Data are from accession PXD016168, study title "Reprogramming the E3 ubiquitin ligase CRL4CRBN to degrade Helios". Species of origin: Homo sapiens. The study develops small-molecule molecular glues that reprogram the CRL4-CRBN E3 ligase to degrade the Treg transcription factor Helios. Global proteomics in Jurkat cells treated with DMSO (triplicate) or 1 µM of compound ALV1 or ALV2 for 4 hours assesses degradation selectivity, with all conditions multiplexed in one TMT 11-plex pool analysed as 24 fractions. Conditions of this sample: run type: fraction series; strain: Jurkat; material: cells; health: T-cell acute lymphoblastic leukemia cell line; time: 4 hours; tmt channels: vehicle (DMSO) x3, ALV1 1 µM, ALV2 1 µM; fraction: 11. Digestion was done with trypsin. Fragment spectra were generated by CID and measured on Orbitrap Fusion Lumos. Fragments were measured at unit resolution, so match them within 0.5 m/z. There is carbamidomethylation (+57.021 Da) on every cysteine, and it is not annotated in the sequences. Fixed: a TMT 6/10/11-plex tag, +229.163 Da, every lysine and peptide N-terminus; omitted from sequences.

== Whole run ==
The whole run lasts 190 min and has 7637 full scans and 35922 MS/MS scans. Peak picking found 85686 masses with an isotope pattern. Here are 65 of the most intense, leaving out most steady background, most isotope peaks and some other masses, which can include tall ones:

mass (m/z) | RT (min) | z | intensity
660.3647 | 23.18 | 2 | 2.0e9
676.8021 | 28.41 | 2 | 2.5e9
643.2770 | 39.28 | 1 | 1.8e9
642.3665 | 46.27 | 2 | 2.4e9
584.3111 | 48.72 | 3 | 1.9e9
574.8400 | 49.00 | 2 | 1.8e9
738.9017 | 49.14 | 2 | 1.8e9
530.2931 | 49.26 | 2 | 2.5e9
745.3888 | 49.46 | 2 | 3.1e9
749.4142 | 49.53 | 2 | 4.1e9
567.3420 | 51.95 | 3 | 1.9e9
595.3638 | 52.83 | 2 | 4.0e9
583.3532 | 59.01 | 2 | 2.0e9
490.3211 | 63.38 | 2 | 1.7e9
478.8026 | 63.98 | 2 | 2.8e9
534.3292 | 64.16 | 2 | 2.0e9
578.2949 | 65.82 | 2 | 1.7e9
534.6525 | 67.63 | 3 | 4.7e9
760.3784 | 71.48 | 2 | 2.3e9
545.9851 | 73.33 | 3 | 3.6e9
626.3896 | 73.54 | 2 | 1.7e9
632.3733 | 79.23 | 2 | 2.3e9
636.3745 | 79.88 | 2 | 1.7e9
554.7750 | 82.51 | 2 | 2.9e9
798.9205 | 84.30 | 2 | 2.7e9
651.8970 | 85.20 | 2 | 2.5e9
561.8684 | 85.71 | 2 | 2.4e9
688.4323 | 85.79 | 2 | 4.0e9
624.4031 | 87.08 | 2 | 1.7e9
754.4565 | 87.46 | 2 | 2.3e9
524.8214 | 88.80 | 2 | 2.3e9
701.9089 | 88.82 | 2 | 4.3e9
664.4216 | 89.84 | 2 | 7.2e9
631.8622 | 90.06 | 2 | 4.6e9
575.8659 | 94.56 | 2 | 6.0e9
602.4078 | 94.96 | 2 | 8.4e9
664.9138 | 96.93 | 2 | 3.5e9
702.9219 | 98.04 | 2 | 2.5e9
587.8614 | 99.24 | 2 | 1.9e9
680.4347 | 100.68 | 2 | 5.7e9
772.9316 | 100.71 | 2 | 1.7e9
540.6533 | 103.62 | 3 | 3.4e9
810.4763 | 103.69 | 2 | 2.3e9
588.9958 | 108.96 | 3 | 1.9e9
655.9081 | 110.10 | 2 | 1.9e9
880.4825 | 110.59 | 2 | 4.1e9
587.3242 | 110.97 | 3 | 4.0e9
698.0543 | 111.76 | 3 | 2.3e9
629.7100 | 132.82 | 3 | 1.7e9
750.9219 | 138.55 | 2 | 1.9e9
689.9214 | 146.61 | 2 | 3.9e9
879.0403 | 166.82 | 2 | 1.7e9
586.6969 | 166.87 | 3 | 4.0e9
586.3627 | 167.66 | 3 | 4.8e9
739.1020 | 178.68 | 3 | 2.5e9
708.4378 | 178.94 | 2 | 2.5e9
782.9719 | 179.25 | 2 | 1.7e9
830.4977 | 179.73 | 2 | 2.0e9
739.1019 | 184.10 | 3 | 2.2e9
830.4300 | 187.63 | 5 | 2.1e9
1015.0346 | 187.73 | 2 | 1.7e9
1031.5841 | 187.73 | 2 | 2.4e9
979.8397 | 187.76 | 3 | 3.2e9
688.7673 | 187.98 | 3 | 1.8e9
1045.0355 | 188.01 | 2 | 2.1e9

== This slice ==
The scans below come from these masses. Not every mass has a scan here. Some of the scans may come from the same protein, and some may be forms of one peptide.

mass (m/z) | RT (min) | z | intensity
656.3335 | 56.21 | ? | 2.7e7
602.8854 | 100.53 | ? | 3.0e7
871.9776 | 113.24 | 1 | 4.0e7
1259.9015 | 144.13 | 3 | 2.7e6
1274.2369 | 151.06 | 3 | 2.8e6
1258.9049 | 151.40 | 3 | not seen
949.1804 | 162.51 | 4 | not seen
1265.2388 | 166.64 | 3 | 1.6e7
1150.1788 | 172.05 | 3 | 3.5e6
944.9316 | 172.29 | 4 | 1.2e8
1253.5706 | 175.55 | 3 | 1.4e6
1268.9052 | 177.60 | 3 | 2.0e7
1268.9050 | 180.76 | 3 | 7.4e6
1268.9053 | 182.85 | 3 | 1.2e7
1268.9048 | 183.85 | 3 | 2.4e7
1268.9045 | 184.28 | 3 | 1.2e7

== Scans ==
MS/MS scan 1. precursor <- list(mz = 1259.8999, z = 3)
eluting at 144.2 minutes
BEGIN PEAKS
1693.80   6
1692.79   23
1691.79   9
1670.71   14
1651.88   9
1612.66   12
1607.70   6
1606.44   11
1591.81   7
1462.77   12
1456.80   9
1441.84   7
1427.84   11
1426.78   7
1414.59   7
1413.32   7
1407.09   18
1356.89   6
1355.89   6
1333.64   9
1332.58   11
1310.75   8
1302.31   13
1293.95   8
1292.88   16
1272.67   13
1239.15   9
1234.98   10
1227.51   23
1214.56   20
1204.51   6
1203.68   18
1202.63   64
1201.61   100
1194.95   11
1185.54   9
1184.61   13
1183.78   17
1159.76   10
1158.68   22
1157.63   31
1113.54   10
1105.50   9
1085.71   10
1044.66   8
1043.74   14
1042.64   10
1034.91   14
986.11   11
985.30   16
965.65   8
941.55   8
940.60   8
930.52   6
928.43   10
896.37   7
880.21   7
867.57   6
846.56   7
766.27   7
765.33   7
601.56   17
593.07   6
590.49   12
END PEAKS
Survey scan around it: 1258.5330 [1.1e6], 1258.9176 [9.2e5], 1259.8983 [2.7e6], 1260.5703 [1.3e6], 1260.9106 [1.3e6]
Candidate peptides: not identified

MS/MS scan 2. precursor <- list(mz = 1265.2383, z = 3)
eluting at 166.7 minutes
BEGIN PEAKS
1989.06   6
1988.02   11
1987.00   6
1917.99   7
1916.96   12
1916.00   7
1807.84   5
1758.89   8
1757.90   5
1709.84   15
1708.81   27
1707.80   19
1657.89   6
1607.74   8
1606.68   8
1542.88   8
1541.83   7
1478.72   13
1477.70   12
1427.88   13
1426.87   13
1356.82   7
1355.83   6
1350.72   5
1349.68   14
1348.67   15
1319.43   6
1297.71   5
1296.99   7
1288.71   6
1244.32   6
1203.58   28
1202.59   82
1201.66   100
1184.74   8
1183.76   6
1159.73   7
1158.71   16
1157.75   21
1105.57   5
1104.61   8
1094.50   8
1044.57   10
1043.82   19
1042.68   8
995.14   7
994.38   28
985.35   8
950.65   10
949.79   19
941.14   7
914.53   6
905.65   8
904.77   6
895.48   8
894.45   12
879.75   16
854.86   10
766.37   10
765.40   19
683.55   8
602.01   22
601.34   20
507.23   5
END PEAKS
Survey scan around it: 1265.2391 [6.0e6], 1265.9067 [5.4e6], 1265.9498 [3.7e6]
Candidate peptides: {"LGLGIDEDDPTADDTSAAVTEEM(ox)PPLEGDDDTSR isolated at M+1": "90%"}
From: Heat shock protein HSP 90-alpha (HSP90AA1, P07900)
Fragment annotation: 601.34 -> y11++, 683.55 -> b5+, 765.40 -> y7+, 766.37 -> y7+ iso1, 879.75 -> b15++, 894.45 -> y8+, 895.48 -> y8+ iso1, 949.79 -> b17-H2O++, 994.38 -> b18++, 1042.68 -> b8+, 1043.82 -> b19++, 1094.50 -> b20++, 1104.61 -> y10+, 1105.57 -> y10+ iso1, 1157.75 -> b9+, 1201.66 -> y11+, 1202.59 -> y11+ iso1, 1348.67 -> y12+, 1349.68 -> y12+ iso1, 1355.83 -> b11+, 1426.87 -> b12+, 1427.88 -> b12+ iso1, 1477.70 -> y13+, 1478.72 -> y13+ iso1, 1541.83 -> b13+, 1542.88 -> b13+ iso1, 1606.68 -> y14+, 1607.74 -> y14+ iso1, 1707.80 -> y15+, 1757.90 -> b15+, 1916.00 -> b17+, 1987.00 -> b18+

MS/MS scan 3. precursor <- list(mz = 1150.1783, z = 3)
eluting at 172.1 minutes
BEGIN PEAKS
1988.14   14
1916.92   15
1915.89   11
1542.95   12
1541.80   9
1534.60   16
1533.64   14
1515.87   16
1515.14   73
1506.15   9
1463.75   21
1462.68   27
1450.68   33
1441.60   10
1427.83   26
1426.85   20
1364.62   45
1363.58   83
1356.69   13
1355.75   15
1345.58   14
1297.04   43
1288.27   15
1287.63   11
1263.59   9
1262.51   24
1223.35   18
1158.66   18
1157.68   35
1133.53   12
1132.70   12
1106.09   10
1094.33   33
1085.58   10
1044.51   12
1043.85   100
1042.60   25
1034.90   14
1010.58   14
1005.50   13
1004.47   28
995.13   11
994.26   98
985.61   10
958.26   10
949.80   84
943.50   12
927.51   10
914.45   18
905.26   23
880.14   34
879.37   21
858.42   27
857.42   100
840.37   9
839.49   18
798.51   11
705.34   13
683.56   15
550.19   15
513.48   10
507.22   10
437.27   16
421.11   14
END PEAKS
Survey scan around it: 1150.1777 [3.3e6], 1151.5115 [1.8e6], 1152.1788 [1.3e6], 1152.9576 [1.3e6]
Candidate peptides: {"LGLGIDEDDPTADDTSAAVTEEM(ox)PPLEGDDD": "99%"}
From: Heat shock protein HSP 90-alpha (HSP90AA1, P07900)
Fragment annotation: 421.11 -> y4+, 513.48 -> b3+, 550.19 -> y5+, 683.56 -> b5+, 798.51 -> b6+, 839.49 -> y8-H2O+, 840.37 -> y8-H2O+ iso1, 857.42 -> y8+, 858.42 -> y8+ iso1, 879.37 -> b15++, 927.51 -> b7+, 949.80 -> b17-H2O++, 994.26 -> b18++, 1004.47 -> y9+, 1005.50 -> y9+ iso1, 1042.60 -> b8+, 1043.85 -> b19++, 1094.33 -> b20++, 1133.53 -> y10+, 1157.68 -> b9+, 1223.35 -> b22++, 1262.51 -> y11+, 1263.59 -> y11+ iso1, 1287.63 -> b23-H2O++, 1297.04 -> b23++, 1345.58 -> y12-H2O+ or b24++, 1355.75 -> b11+, 1356.69 -> b11+ iso1, 1363.58 -> y12+, 1364.62 -> y12+ iso1, 1426.85 -> b12+, 1450.68 -> b26++, 1462.68 -> y13+, 1463.75 -> y13+ iso1, 1515.14 -> b27++, 1533.64 -> y14+, 1541.80 -> b13+, 1915.89 -> b17+, 1916.92 -> b17+ iso1

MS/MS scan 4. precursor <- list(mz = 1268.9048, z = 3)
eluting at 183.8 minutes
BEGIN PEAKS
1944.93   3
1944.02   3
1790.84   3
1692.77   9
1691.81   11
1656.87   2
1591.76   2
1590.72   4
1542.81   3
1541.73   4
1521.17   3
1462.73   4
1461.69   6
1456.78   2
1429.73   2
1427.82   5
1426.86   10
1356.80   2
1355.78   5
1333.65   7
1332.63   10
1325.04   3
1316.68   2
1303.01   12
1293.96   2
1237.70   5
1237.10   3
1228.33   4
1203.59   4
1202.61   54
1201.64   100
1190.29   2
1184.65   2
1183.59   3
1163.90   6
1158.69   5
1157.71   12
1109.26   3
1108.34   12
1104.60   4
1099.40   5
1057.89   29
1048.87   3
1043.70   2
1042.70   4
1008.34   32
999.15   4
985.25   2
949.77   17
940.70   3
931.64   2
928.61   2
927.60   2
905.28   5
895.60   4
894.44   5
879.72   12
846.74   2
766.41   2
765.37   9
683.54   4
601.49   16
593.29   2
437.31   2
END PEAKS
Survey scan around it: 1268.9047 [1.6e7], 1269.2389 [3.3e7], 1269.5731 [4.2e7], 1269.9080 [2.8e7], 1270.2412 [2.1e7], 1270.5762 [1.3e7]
Relative to scan 3, the neutral mass is about 356.18 Da heavier. Shared peaks include scan 3's b5+, b7+, b8+, b9+, b11+, b12+, b13+ and b15++.
Candidate peptides: {"LGLGIDEDDPTADDTS(fo)AAVTEEMPPLEGDDDTSR": "60%", "LGLGIDEDDPTADDT(fo)SAAVTEEMPPLEGDDDTSR": "30%"}
Too few site-determining ions to place the modification firmly.
From: Heat shock protein HSP 90-alpha (HSP90AA1, P07900)
Fragment annotation (best match): 593.29 -> y5+, 601.49 -> y11++, 683.54 -> b5+, 765.37 -> y7+, 766.41 -> y7+ iso1, 879.72 -> b15++, 894.44 -> y8+, 927.60 -> b7+, 999.15 -> b18-H2O++, 1008.34 -> b18++, 1042.70 -> b8+, 1043.70 -> b8+ iso1, 1057.89 -> b19++, 1104.60 -> y10+, 1108.34 -> b20++, 1157.71 -> b9+, 1158.69 -> b9+ iso1, 1183.59 -> y11-H2O+, 1184.65 -> y11-H2O+ iso1, 1190.29 -> y22++, 1201.64 -> y11+, 1202.61 -> y11+ iso1, 1228.33 -> b22-H2O++, 1237.10 -> b22++, 1303.01 -> b23++, 1332.63 -> y12+, 1333.65 -> y12+ iso1, 1355.78 -> b11+, 1356.80 -> b11+ iso1, 1426.86 -> b12+, 1427.82 -> b12+ iso1, 1461.69 -> y13+, 1462.73 -> y13+ iso1, 1541.73 -> b13+, 1542.81 -> b13+ iso1, 1590.72 -> y14+, 1591.76 -> y14+ iso1, 1656.87 -> b14+, 1691.81 -> y15+, 1692.77 -> y15+ iso1, 1790.84 -> y16+, 1944.02 -> b17+, 1944.93 -> b17+ iso1

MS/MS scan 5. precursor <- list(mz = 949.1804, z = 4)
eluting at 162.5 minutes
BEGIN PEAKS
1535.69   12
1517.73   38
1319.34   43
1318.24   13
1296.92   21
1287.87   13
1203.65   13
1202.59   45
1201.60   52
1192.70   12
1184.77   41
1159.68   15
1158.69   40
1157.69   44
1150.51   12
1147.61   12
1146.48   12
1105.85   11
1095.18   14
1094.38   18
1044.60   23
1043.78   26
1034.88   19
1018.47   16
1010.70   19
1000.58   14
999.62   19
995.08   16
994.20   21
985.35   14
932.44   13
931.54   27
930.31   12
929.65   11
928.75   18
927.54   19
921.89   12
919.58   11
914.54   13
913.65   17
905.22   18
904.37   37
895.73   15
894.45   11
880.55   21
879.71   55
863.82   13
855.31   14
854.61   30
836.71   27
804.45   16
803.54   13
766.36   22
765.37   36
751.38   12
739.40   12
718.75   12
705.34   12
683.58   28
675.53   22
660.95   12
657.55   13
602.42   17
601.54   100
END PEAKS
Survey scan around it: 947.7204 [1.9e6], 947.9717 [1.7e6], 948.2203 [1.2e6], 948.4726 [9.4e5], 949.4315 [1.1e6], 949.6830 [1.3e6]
Candidate peptides: {"LGLGIDEDDPTADDTSAAVTEEM(ox)PPLEGDDDTSR isolated at M+1": "40%"}
From: Heat shock protein HSP 90-alpha (HSP90AA1, P07900), if the peptide is right
Fragment annotation: 601.54 -> y11++, 683.58 -> b5+, 739.40 -> y13++, 765.37 -> y7+, 766.36 -> y7+ iso1, 854.61 -> y15++, 879.71 -> b15++, 894.45 -> y8+, 904.37 -> y16++, 927.54 -> b7+, 994.20 -> b18++, 1018.47 -> y19++, 1043.78 -> b19++, 1094.38 -> b20++, 1157.69 -> b9+, 1201.60 -> y11+, 1202.59 -> y11+ iso1, 1287.87 -> b23-H2O++, 1296.92 -> b23++

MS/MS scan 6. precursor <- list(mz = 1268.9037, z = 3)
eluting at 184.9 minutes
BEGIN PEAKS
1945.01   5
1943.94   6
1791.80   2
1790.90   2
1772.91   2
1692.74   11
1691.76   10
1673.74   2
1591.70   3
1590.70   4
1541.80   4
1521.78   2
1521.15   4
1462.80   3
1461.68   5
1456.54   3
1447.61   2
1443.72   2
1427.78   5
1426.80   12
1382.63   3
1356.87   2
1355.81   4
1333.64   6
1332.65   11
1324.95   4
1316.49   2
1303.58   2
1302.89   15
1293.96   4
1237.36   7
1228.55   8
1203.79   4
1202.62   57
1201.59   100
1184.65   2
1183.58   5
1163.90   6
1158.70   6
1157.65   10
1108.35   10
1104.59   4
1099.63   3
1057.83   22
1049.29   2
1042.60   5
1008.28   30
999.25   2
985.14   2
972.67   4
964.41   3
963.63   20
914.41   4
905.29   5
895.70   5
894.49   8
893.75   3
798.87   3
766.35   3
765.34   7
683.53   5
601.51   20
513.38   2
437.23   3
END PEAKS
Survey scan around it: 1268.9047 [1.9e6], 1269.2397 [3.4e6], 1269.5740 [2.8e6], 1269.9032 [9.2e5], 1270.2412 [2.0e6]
Candidate peptides: {"LGLGIDEDDPTADDT(fo)SAAVTEEMPPLEGDDDTSR": "50%", "LGLGIDEDDPTADDTS(fo)AAVTEEMPPLEGDDDTSR": "35%"}
Too few site-determining ions to place the modification firmly.
From: Heat shock protein HSP 90-alpha (HSP90AA1, P07900)
Fragment annotation (best match): 513.38 -> b3+, 601.51 -> y11++, 683.53 -> b5+, 765.34 -> y7+, 766.35 -> y7+ iso1, 894.49 -> y8+, 963.63 -> b17-H2O++, 972.67 -> b17++, 1008.28 -> b18++, 1042.60 -> b8+, 1057.83 -> b19++, 1104.59 -> y10+, 1108.35 -> b20++, 1157.65 -> b9+, 1158.70 -> b9+ iso1, 1183.58 -> y11-H2O+, 1184.65 -> y11-H2O+ iso1, 1201.59 -> y11+, 1202.62 -> y11+ iso1, 1237.36 -> b22++, 1302.89 -> b23++, 1332.65 -> y12+, 1333.64 -> y12+ iso1, 1355.81 -> b11+, 1356.87 -> b11+ iso1, 1426.80 -> b12+, 1427.78 -> b12+ iso1, 1461.68 -> y13+, 1462.80 -> y13+ iso1, 1541.80 -> b13+, 1590.70 -> y14+, 1591.70 -> y14+ iso1, 1673.74 -> y15-H2O+, 1691.76 -> y15+, 1692.74 -> y15+ iso1, 1790.90 -> y16+, 1791.80 -> y16+ iso1, 1943.94 -> b17+, 1945.01 -> b17+ iso1

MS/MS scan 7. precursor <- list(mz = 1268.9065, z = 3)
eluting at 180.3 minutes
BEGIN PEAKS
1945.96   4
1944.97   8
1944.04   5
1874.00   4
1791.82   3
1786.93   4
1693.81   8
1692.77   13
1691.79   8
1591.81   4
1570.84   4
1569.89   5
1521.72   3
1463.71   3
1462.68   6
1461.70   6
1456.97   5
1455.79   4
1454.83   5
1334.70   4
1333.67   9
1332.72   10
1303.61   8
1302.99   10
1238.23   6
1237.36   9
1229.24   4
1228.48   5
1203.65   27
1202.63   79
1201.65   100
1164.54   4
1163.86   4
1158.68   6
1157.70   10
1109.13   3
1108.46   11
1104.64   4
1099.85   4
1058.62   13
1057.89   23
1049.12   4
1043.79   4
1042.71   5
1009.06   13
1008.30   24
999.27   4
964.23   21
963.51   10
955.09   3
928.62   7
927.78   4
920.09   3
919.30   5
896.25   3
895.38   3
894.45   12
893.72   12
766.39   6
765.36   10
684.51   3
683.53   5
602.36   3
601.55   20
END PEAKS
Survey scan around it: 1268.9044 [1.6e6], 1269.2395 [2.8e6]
Candidate peptides: {"LGLGIDEDDPT(fo)ADDTSAAVTEEMPPLEGDDDTSR": "30%", "LGLGIDEDDPTADDT(fo)SAAVTEEMPPLEGDDDTSR": "5%"}
Too few site-determining ions to place the modification firmly.
From: Heat shock protein HSP 90-alpha (HSP90AA1, P07900), if the peptide is right
Fragment annotation (best match): 601.55 -> y11++, 683.53 -> b5+, 765.36 -> y7+, 766.39 -> y7+ iso1, 893.72 -> b15++, 894.45 -> y8+, 895.38 -> y8+ iso1, 963.51 -> b17-H2O++, 1008.30 -> b18++, 1042.71 -> b8+, 1043.79 -> b8+ iso1, 1057.89 -> b19++, 1104.64 -> y10+, 1108.46 -> b20++, 1157.70 -> b9+, 1158.68 -> b9+ iso1, 1201.65 -> y11+, 1202.63 -> y11+ iso1, 1237.36 -> b22++, 1302.99 -> b23++, 1332.72 -> y12+, 1333.67 -> y12+ iso1, 1454.83 -> b12+, 1455.79 -> b12+ iso1, 1461.70 -> y13+, 1462.68 -> y13+ iso1, 1569.89 -> b13+, 1570.84 -> b13+ iso1, 1691.79 -> y15+, 1944.04 -> b17+

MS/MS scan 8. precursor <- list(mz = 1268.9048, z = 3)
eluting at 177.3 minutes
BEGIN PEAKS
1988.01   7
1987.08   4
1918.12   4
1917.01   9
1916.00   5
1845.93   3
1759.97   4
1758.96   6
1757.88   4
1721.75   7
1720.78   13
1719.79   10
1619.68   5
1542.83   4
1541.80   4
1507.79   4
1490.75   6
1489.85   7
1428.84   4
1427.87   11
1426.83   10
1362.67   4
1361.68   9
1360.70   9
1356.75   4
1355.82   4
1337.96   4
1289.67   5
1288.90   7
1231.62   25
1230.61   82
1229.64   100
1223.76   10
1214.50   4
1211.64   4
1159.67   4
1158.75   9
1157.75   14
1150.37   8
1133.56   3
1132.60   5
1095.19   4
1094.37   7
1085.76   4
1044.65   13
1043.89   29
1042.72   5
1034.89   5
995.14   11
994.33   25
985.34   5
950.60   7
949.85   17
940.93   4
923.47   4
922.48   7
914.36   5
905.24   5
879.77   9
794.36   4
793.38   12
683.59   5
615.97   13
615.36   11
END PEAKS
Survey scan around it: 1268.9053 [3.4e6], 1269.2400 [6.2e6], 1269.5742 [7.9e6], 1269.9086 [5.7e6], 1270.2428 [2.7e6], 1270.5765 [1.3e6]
Candidate peptides: {"LGLGIDEDDPTADDTSAAVTEEMPPLEGDDDTS(fo)R": "15%", "LGLGIDEDDPTADDTSAAVTEEMPPLEGDDDT(fo)SR": "15%"}
Too few site-determining ions to place the modification firmly.
From: Heat shock protein HSP 90-alpha (HSP90AA1, P07900), if the peptide is right
Fragment annotation (best match): 615.36 -> y11++, 683.59 -> b5+, 793.38 -> y7+, 794.36 -> y7+ iso1, 879.77 -> b15++, 922.48 -> y8+, 923.47 -> y8+ iso1, 994.33 -> b18++, 1042.72 -> b8+, 1043.89 -> b19++, 1094.37 -> b20++, 1157.75 -> b9+, 1211.64 -> y11-H2O+, 1229.64 -> y11+, 1230.61 -> y11+ iso1, 1288.90 -> b23++, 1355.82 -> b11+, 1356.75 -> b11+ iso1, 1360.70 -> y12+, 1361.68 -> y12+ iso1, 1426.83 -> b12+, 1427.87 -> b12+ iso1, 1489.85 -> y13+, 1490.75 -> y13+ iso1, 1541.80 -> b13+, 1542.83 -> b13+ iso1, 1719.79 -> y15+, 1720.78 -> y15+ iso1, 1757.88 -> b15+, 1916.00 -> b17+, 1987.08 -> b18+

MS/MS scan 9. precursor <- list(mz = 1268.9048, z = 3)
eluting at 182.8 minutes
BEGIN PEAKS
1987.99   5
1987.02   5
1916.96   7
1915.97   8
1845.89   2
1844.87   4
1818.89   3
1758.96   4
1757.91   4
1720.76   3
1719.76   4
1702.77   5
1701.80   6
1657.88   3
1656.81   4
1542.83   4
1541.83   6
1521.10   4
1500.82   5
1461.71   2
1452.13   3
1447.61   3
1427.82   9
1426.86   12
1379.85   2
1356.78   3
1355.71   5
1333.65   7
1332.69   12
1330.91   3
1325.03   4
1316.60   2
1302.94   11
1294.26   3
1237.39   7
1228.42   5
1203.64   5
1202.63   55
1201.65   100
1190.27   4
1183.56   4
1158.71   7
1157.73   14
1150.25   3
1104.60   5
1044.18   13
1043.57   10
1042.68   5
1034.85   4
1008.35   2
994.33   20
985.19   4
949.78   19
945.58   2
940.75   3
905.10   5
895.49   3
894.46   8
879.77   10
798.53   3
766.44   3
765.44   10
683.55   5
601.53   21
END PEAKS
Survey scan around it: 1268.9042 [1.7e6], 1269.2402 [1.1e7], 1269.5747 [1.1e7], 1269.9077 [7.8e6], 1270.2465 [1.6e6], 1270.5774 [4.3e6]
Relative to scan 3, this peptide measures about 356.18 Da heavier. Recurring here: scan 3's b9+, b11+, b12+, b13+, b15++, b17+, b18++ and b19++. Shifted by that mass: scan 3's y12+ to 1719.76 (y15+ here), y13+ to 1818.89 (y16+ here).
Candidate peptides: {"LGLGIDEDDPTADDTSAAVT(fo)EEMPPLEGDDDTSR": "85%"}
From: Heat shock protein HSP 90-alpha (HSP90AA1, P07900)
Fragment annotation: 601.53 -> y11++, 683.55 -> b5+, 765.44 -> y7+, 766.44 -> y7+ iso1, 798.53 -> b6+, 879.77 -> b15++, 894.46 -> y8+, 895.49 -> y8+ iso1, 945.58 -> y17++, 949.78 -> b17-H2O++, 985.19 -> b18-H2O++, 994.33 -> b18++, 1042.68 -> b8+, 1043.57 -> b19++, 1104.60 -> y10+, 1157.73 -> b9+, 1158.71 -> b9+ iso1, 1183.56 -> y11-H2O+, 1190.27 -> y22++, 1201.65 -> y11+, 1202.63 -> y11+ iso1, 1237.39 -> b22++, 1302.94 -> b23++, 1332.69 -> y12+, 1333.65 -> y12+ iso1, 1355.71 -> b11+, 1356.78 -> b11+ iso1, 1426.86 -> b12+, 1427.82 -> b12+ iso1, 1461.71 -> y13+, 1541.83 -> b13+, 1542.83 -> b13+ iso1, 1656.81 -> b14+, 1657.88 -> b14+ iso1, 1701.80 -> y15-H2O+, 1719.76 -> y15+, 1720.76 -> y15+ iso1, 1757.91 -> b15+, 1758.96 -> b15+ iso1, 1818.89 -> y16+, 1844.87 -> b16+, 1845.89 -> b16+ iso1, 1915.97 -> b17+, 1916.96 -> b17+ iso1, 1987.02 -> b18+, 1987.99 -> b18+ iso1

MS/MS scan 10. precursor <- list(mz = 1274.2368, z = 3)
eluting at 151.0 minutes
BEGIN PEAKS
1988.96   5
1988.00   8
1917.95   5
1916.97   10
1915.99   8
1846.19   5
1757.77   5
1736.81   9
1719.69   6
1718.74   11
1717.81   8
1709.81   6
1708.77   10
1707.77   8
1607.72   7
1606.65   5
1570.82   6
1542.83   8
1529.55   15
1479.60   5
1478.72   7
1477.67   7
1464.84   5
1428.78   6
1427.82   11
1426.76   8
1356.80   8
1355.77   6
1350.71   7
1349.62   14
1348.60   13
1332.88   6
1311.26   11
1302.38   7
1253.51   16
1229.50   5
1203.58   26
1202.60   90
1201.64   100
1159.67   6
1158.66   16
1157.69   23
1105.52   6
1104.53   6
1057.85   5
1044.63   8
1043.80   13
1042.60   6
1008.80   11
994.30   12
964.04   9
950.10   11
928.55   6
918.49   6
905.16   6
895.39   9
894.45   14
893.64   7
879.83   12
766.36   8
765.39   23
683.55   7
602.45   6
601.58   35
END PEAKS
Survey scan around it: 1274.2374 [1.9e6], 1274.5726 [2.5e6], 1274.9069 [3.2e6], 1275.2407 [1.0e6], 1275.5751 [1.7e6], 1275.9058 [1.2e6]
Candidate peptides: {"LGLGIDEDDPTADDTSAAVT(fo)EEM(ox)PPLEGDDDTSR": "30%", "LGLGIDEDDPTADDTS(fo)AAVTEEM(ox)PPLEGDDDTSR": "5%"}
Too few site-determining ions to place the modification firmly.
From: Heat shock protein HSP 90-alpha (HSP90AA1, P07900), if the peptide is right
Fragment annotation (best match): 601.58 -> y11++, 683.55 -> b5+, 765.39 -> y7+, 766.36 -> y7+ iso1, 894.45 -> y8+, 895.39 -> y8+ iso1, 994.30 -> b18++, 1042.60 -> b8+, 1043.80 -> b19++, 1104.53 -> y10+, 1157.69 -> b9+, 1158.66 -> b9+ iso1, 1201.64 -> y11+, 1202.60 -> y11+ iso1, 1332.88 -> y25++, 1348.60 -> y12+, 1349.62 -> y12+ iso1, 1355.77 -> b11+, 1426.76 -> b12+, 1477.67 -> y13+, 1478.72 -> y13+ iso1, 1606.65 -> y14+, 1717.81 -> y15-H2O+, 1718.74 -> y15-NH3+, 1719.69 -> y15-NH3+ iso1, 1757.77 -> b15+, 1915.99 -> b17+, 1916.97 -> b17+ iso1

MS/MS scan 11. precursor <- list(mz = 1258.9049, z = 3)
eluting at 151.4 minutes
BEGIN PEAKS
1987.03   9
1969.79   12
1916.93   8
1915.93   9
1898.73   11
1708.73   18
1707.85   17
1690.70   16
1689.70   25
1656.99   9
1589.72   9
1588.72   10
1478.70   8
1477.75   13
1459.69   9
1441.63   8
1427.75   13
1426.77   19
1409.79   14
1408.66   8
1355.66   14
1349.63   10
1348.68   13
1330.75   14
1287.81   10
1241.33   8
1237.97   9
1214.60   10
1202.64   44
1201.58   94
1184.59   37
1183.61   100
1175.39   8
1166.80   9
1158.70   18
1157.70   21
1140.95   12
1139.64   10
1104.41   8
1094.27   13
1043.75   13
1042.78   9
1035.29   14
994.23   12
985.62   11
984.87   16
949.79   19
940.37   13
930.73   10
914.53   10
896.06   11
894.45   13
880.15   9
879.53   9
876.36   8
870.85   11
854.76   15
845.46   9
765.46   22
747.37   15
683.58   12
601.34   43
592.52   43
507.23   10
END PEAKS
Candidate peptides: no confident match

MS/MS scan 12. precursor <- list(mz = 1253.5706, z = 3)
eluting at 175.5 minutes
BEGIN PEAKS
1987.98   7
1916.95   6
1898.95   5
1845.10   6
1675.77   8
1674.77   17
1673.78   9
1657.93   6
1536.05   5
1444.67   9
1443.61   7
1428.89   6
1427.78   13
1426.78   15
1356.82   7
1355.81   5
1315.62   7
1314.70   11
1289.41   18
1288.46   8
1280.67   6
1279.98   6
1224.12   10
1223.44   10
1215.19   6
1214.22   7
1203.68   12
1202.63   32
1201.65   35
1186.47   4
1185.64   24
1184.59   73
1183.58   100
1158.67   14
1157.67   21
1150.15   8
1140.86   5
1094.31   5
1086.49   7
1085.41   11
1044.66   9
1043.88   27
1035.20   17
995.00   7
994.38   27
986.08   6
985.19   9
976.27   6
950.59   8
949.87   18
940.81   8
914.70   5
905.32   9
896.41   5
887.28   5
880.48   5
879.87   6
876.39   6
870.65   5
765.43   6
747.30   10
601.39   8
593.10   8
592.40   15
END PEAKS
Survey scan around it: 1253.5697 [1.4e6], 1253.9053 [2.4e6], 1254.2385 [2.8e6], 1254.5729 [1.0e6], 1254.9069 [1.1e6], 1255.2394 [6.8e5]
Candidate peptides: unassigned

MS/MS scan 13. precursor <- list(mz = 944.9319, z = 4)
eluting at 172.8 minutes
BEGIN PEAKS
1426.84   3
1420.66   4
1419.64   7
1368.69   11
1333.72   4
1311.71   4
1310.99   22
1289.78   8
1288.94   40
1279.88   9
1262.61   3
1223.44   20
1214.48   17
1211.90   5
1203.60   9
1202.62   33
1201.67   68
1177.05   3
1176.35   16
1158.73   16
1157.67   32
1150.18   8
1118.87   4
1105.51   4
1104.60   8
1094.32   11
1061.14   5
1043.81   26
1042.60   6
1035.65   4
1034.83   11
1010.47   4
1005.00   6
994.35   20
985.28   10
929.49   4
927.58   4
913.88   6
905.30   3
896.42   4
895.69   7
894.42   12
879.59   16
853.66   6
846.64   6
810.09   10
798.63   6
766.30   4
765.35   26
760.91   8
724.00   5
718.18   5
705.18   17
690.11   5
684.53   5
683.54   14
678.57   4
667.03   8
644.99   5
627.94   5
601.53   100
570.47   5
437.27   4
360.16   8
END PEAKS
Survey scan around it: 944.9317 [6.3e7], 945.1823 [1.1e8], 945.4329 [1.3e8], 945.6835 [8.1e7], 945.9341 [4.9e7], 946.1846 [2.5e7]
Relative to scan 9, this peptide measures about 27.99 Da lighter. Recurring here: that scan's b15++, b18++, b19++, y7+, y8+, y10+, y11+ and y11++. Shifted by that mass, divided by the ion's charge: scan 9's b22++ to 1223.44, b23++ to 1288.94, y22++ to 1176.35.
Candidate peptides: {"LGLGIDEDDPTADDTSAAVTEEMPPLEGDDDTSR": "99%"}
From: Heat shock protein HSP 90-alpha (HSP90AA1, P07900)
Fragment annotation: 570.47 -> b4+, 601.53 -> y11++, 667.03 -> y12++, 683.54 -> b5+, 684.53 -> b5+ iso1, 765.35 -> y7+, 766.30 -> y7+ iso1, 798.63 -> b6+, 879.59 -> b15++, 894.42 -> y8+, 927.58 -> b7+, 985.28 -> b18-H2O++, 994.35 -> b18++, 1010.47 -> y19++, 1034.83 -> b19-H2O++, 1042.60 -> b8+, 1043.81 -> b19++, 1061.14 -> y20++, 1094.32 -> b20++, 1104.60 -> y10+, 1105.51 -> y10+ iso1, 1157.67 -> b9+, 1176.35 -> y22++, 1201.67 -> y11+, 1202.62 -> y11+ iso1, 1223.44 -> b22++, 1279.88 -> b23-H2O++, 1288.94 -> b23++, 1310.99 -> y25++, 1426.84 -> b12+

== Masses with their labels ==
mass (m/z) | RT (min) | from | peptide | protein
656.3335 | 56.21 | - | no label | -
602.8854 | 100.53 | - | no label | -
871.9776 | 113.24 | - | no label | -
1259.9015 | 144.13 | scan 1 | no label | -
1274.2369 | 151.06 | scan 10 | LGLGIDEDDPTADDTSAAVT(fo)EEM(ox)PPLEGDDDTSR (only a guess) | HSP90AA1, if the peptide is right
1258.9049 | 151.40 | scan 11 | no label | -
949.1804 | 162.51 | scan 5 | LGLGIDEDDPTADDTSAAVTEEM(ox)PPLEGDDDTSR isolated at M+1 (only a guess) | HSP90AA1, if the peptide is right
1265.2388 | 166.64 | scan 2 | LGLGIDEDDPTADDTSAAVTEEM(ox)PPLEGDDDTSR isolated at M+1 | HSP90AA1
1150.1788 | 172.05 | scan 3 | LGLGIDEDDPTADDTSAAVTEEM(ox)PPLEGDDD | HSP90AA1
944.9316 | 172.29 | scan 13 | LGLGIDEDDPTADDTSAAVTEEMPPLEGDDDTSR | HSP90AA1
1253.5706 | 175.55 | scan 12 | no label | -
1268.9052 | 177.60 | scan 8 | LGLGIDEDDPTADDTSAAVTEEMPPLEGDDDTS(fo)R (only a guess) | HSP90AA1, if the peptide is right
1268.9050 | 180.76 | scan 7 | LGLGIDEDDPT(fo)ADDTSAAVTEEMPPLEGDDDTSR (only a guess) | HSP90AA1, if the peptide is right
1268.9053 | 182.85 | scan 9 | LGLGIDEDDPTADDTSAAVT(fo)EEMPPLEGDDDTSR | HSP90AA1
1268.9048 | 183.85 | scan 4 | LGLGIDEDDPTADDTS(fo)AAVTEEMPPLEGDDDTSR (site uncertain) | HSP90AA1
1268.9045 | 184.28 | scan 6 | LGLGIDEDDPTADDT(fo)SAAVTEEMPPLEGDDDTSR (site uncertain) | HSP90AA1

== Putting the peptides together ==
- Scans 2, 3, 4, 6, 9 and 13: 2 peptides of Heat shock protein HSP 90-alpha (HSP90AA1, P07900). These scans cover residues 694-727 of its 732 residues. Scans 5, 7, 8 and 10 may belong here too.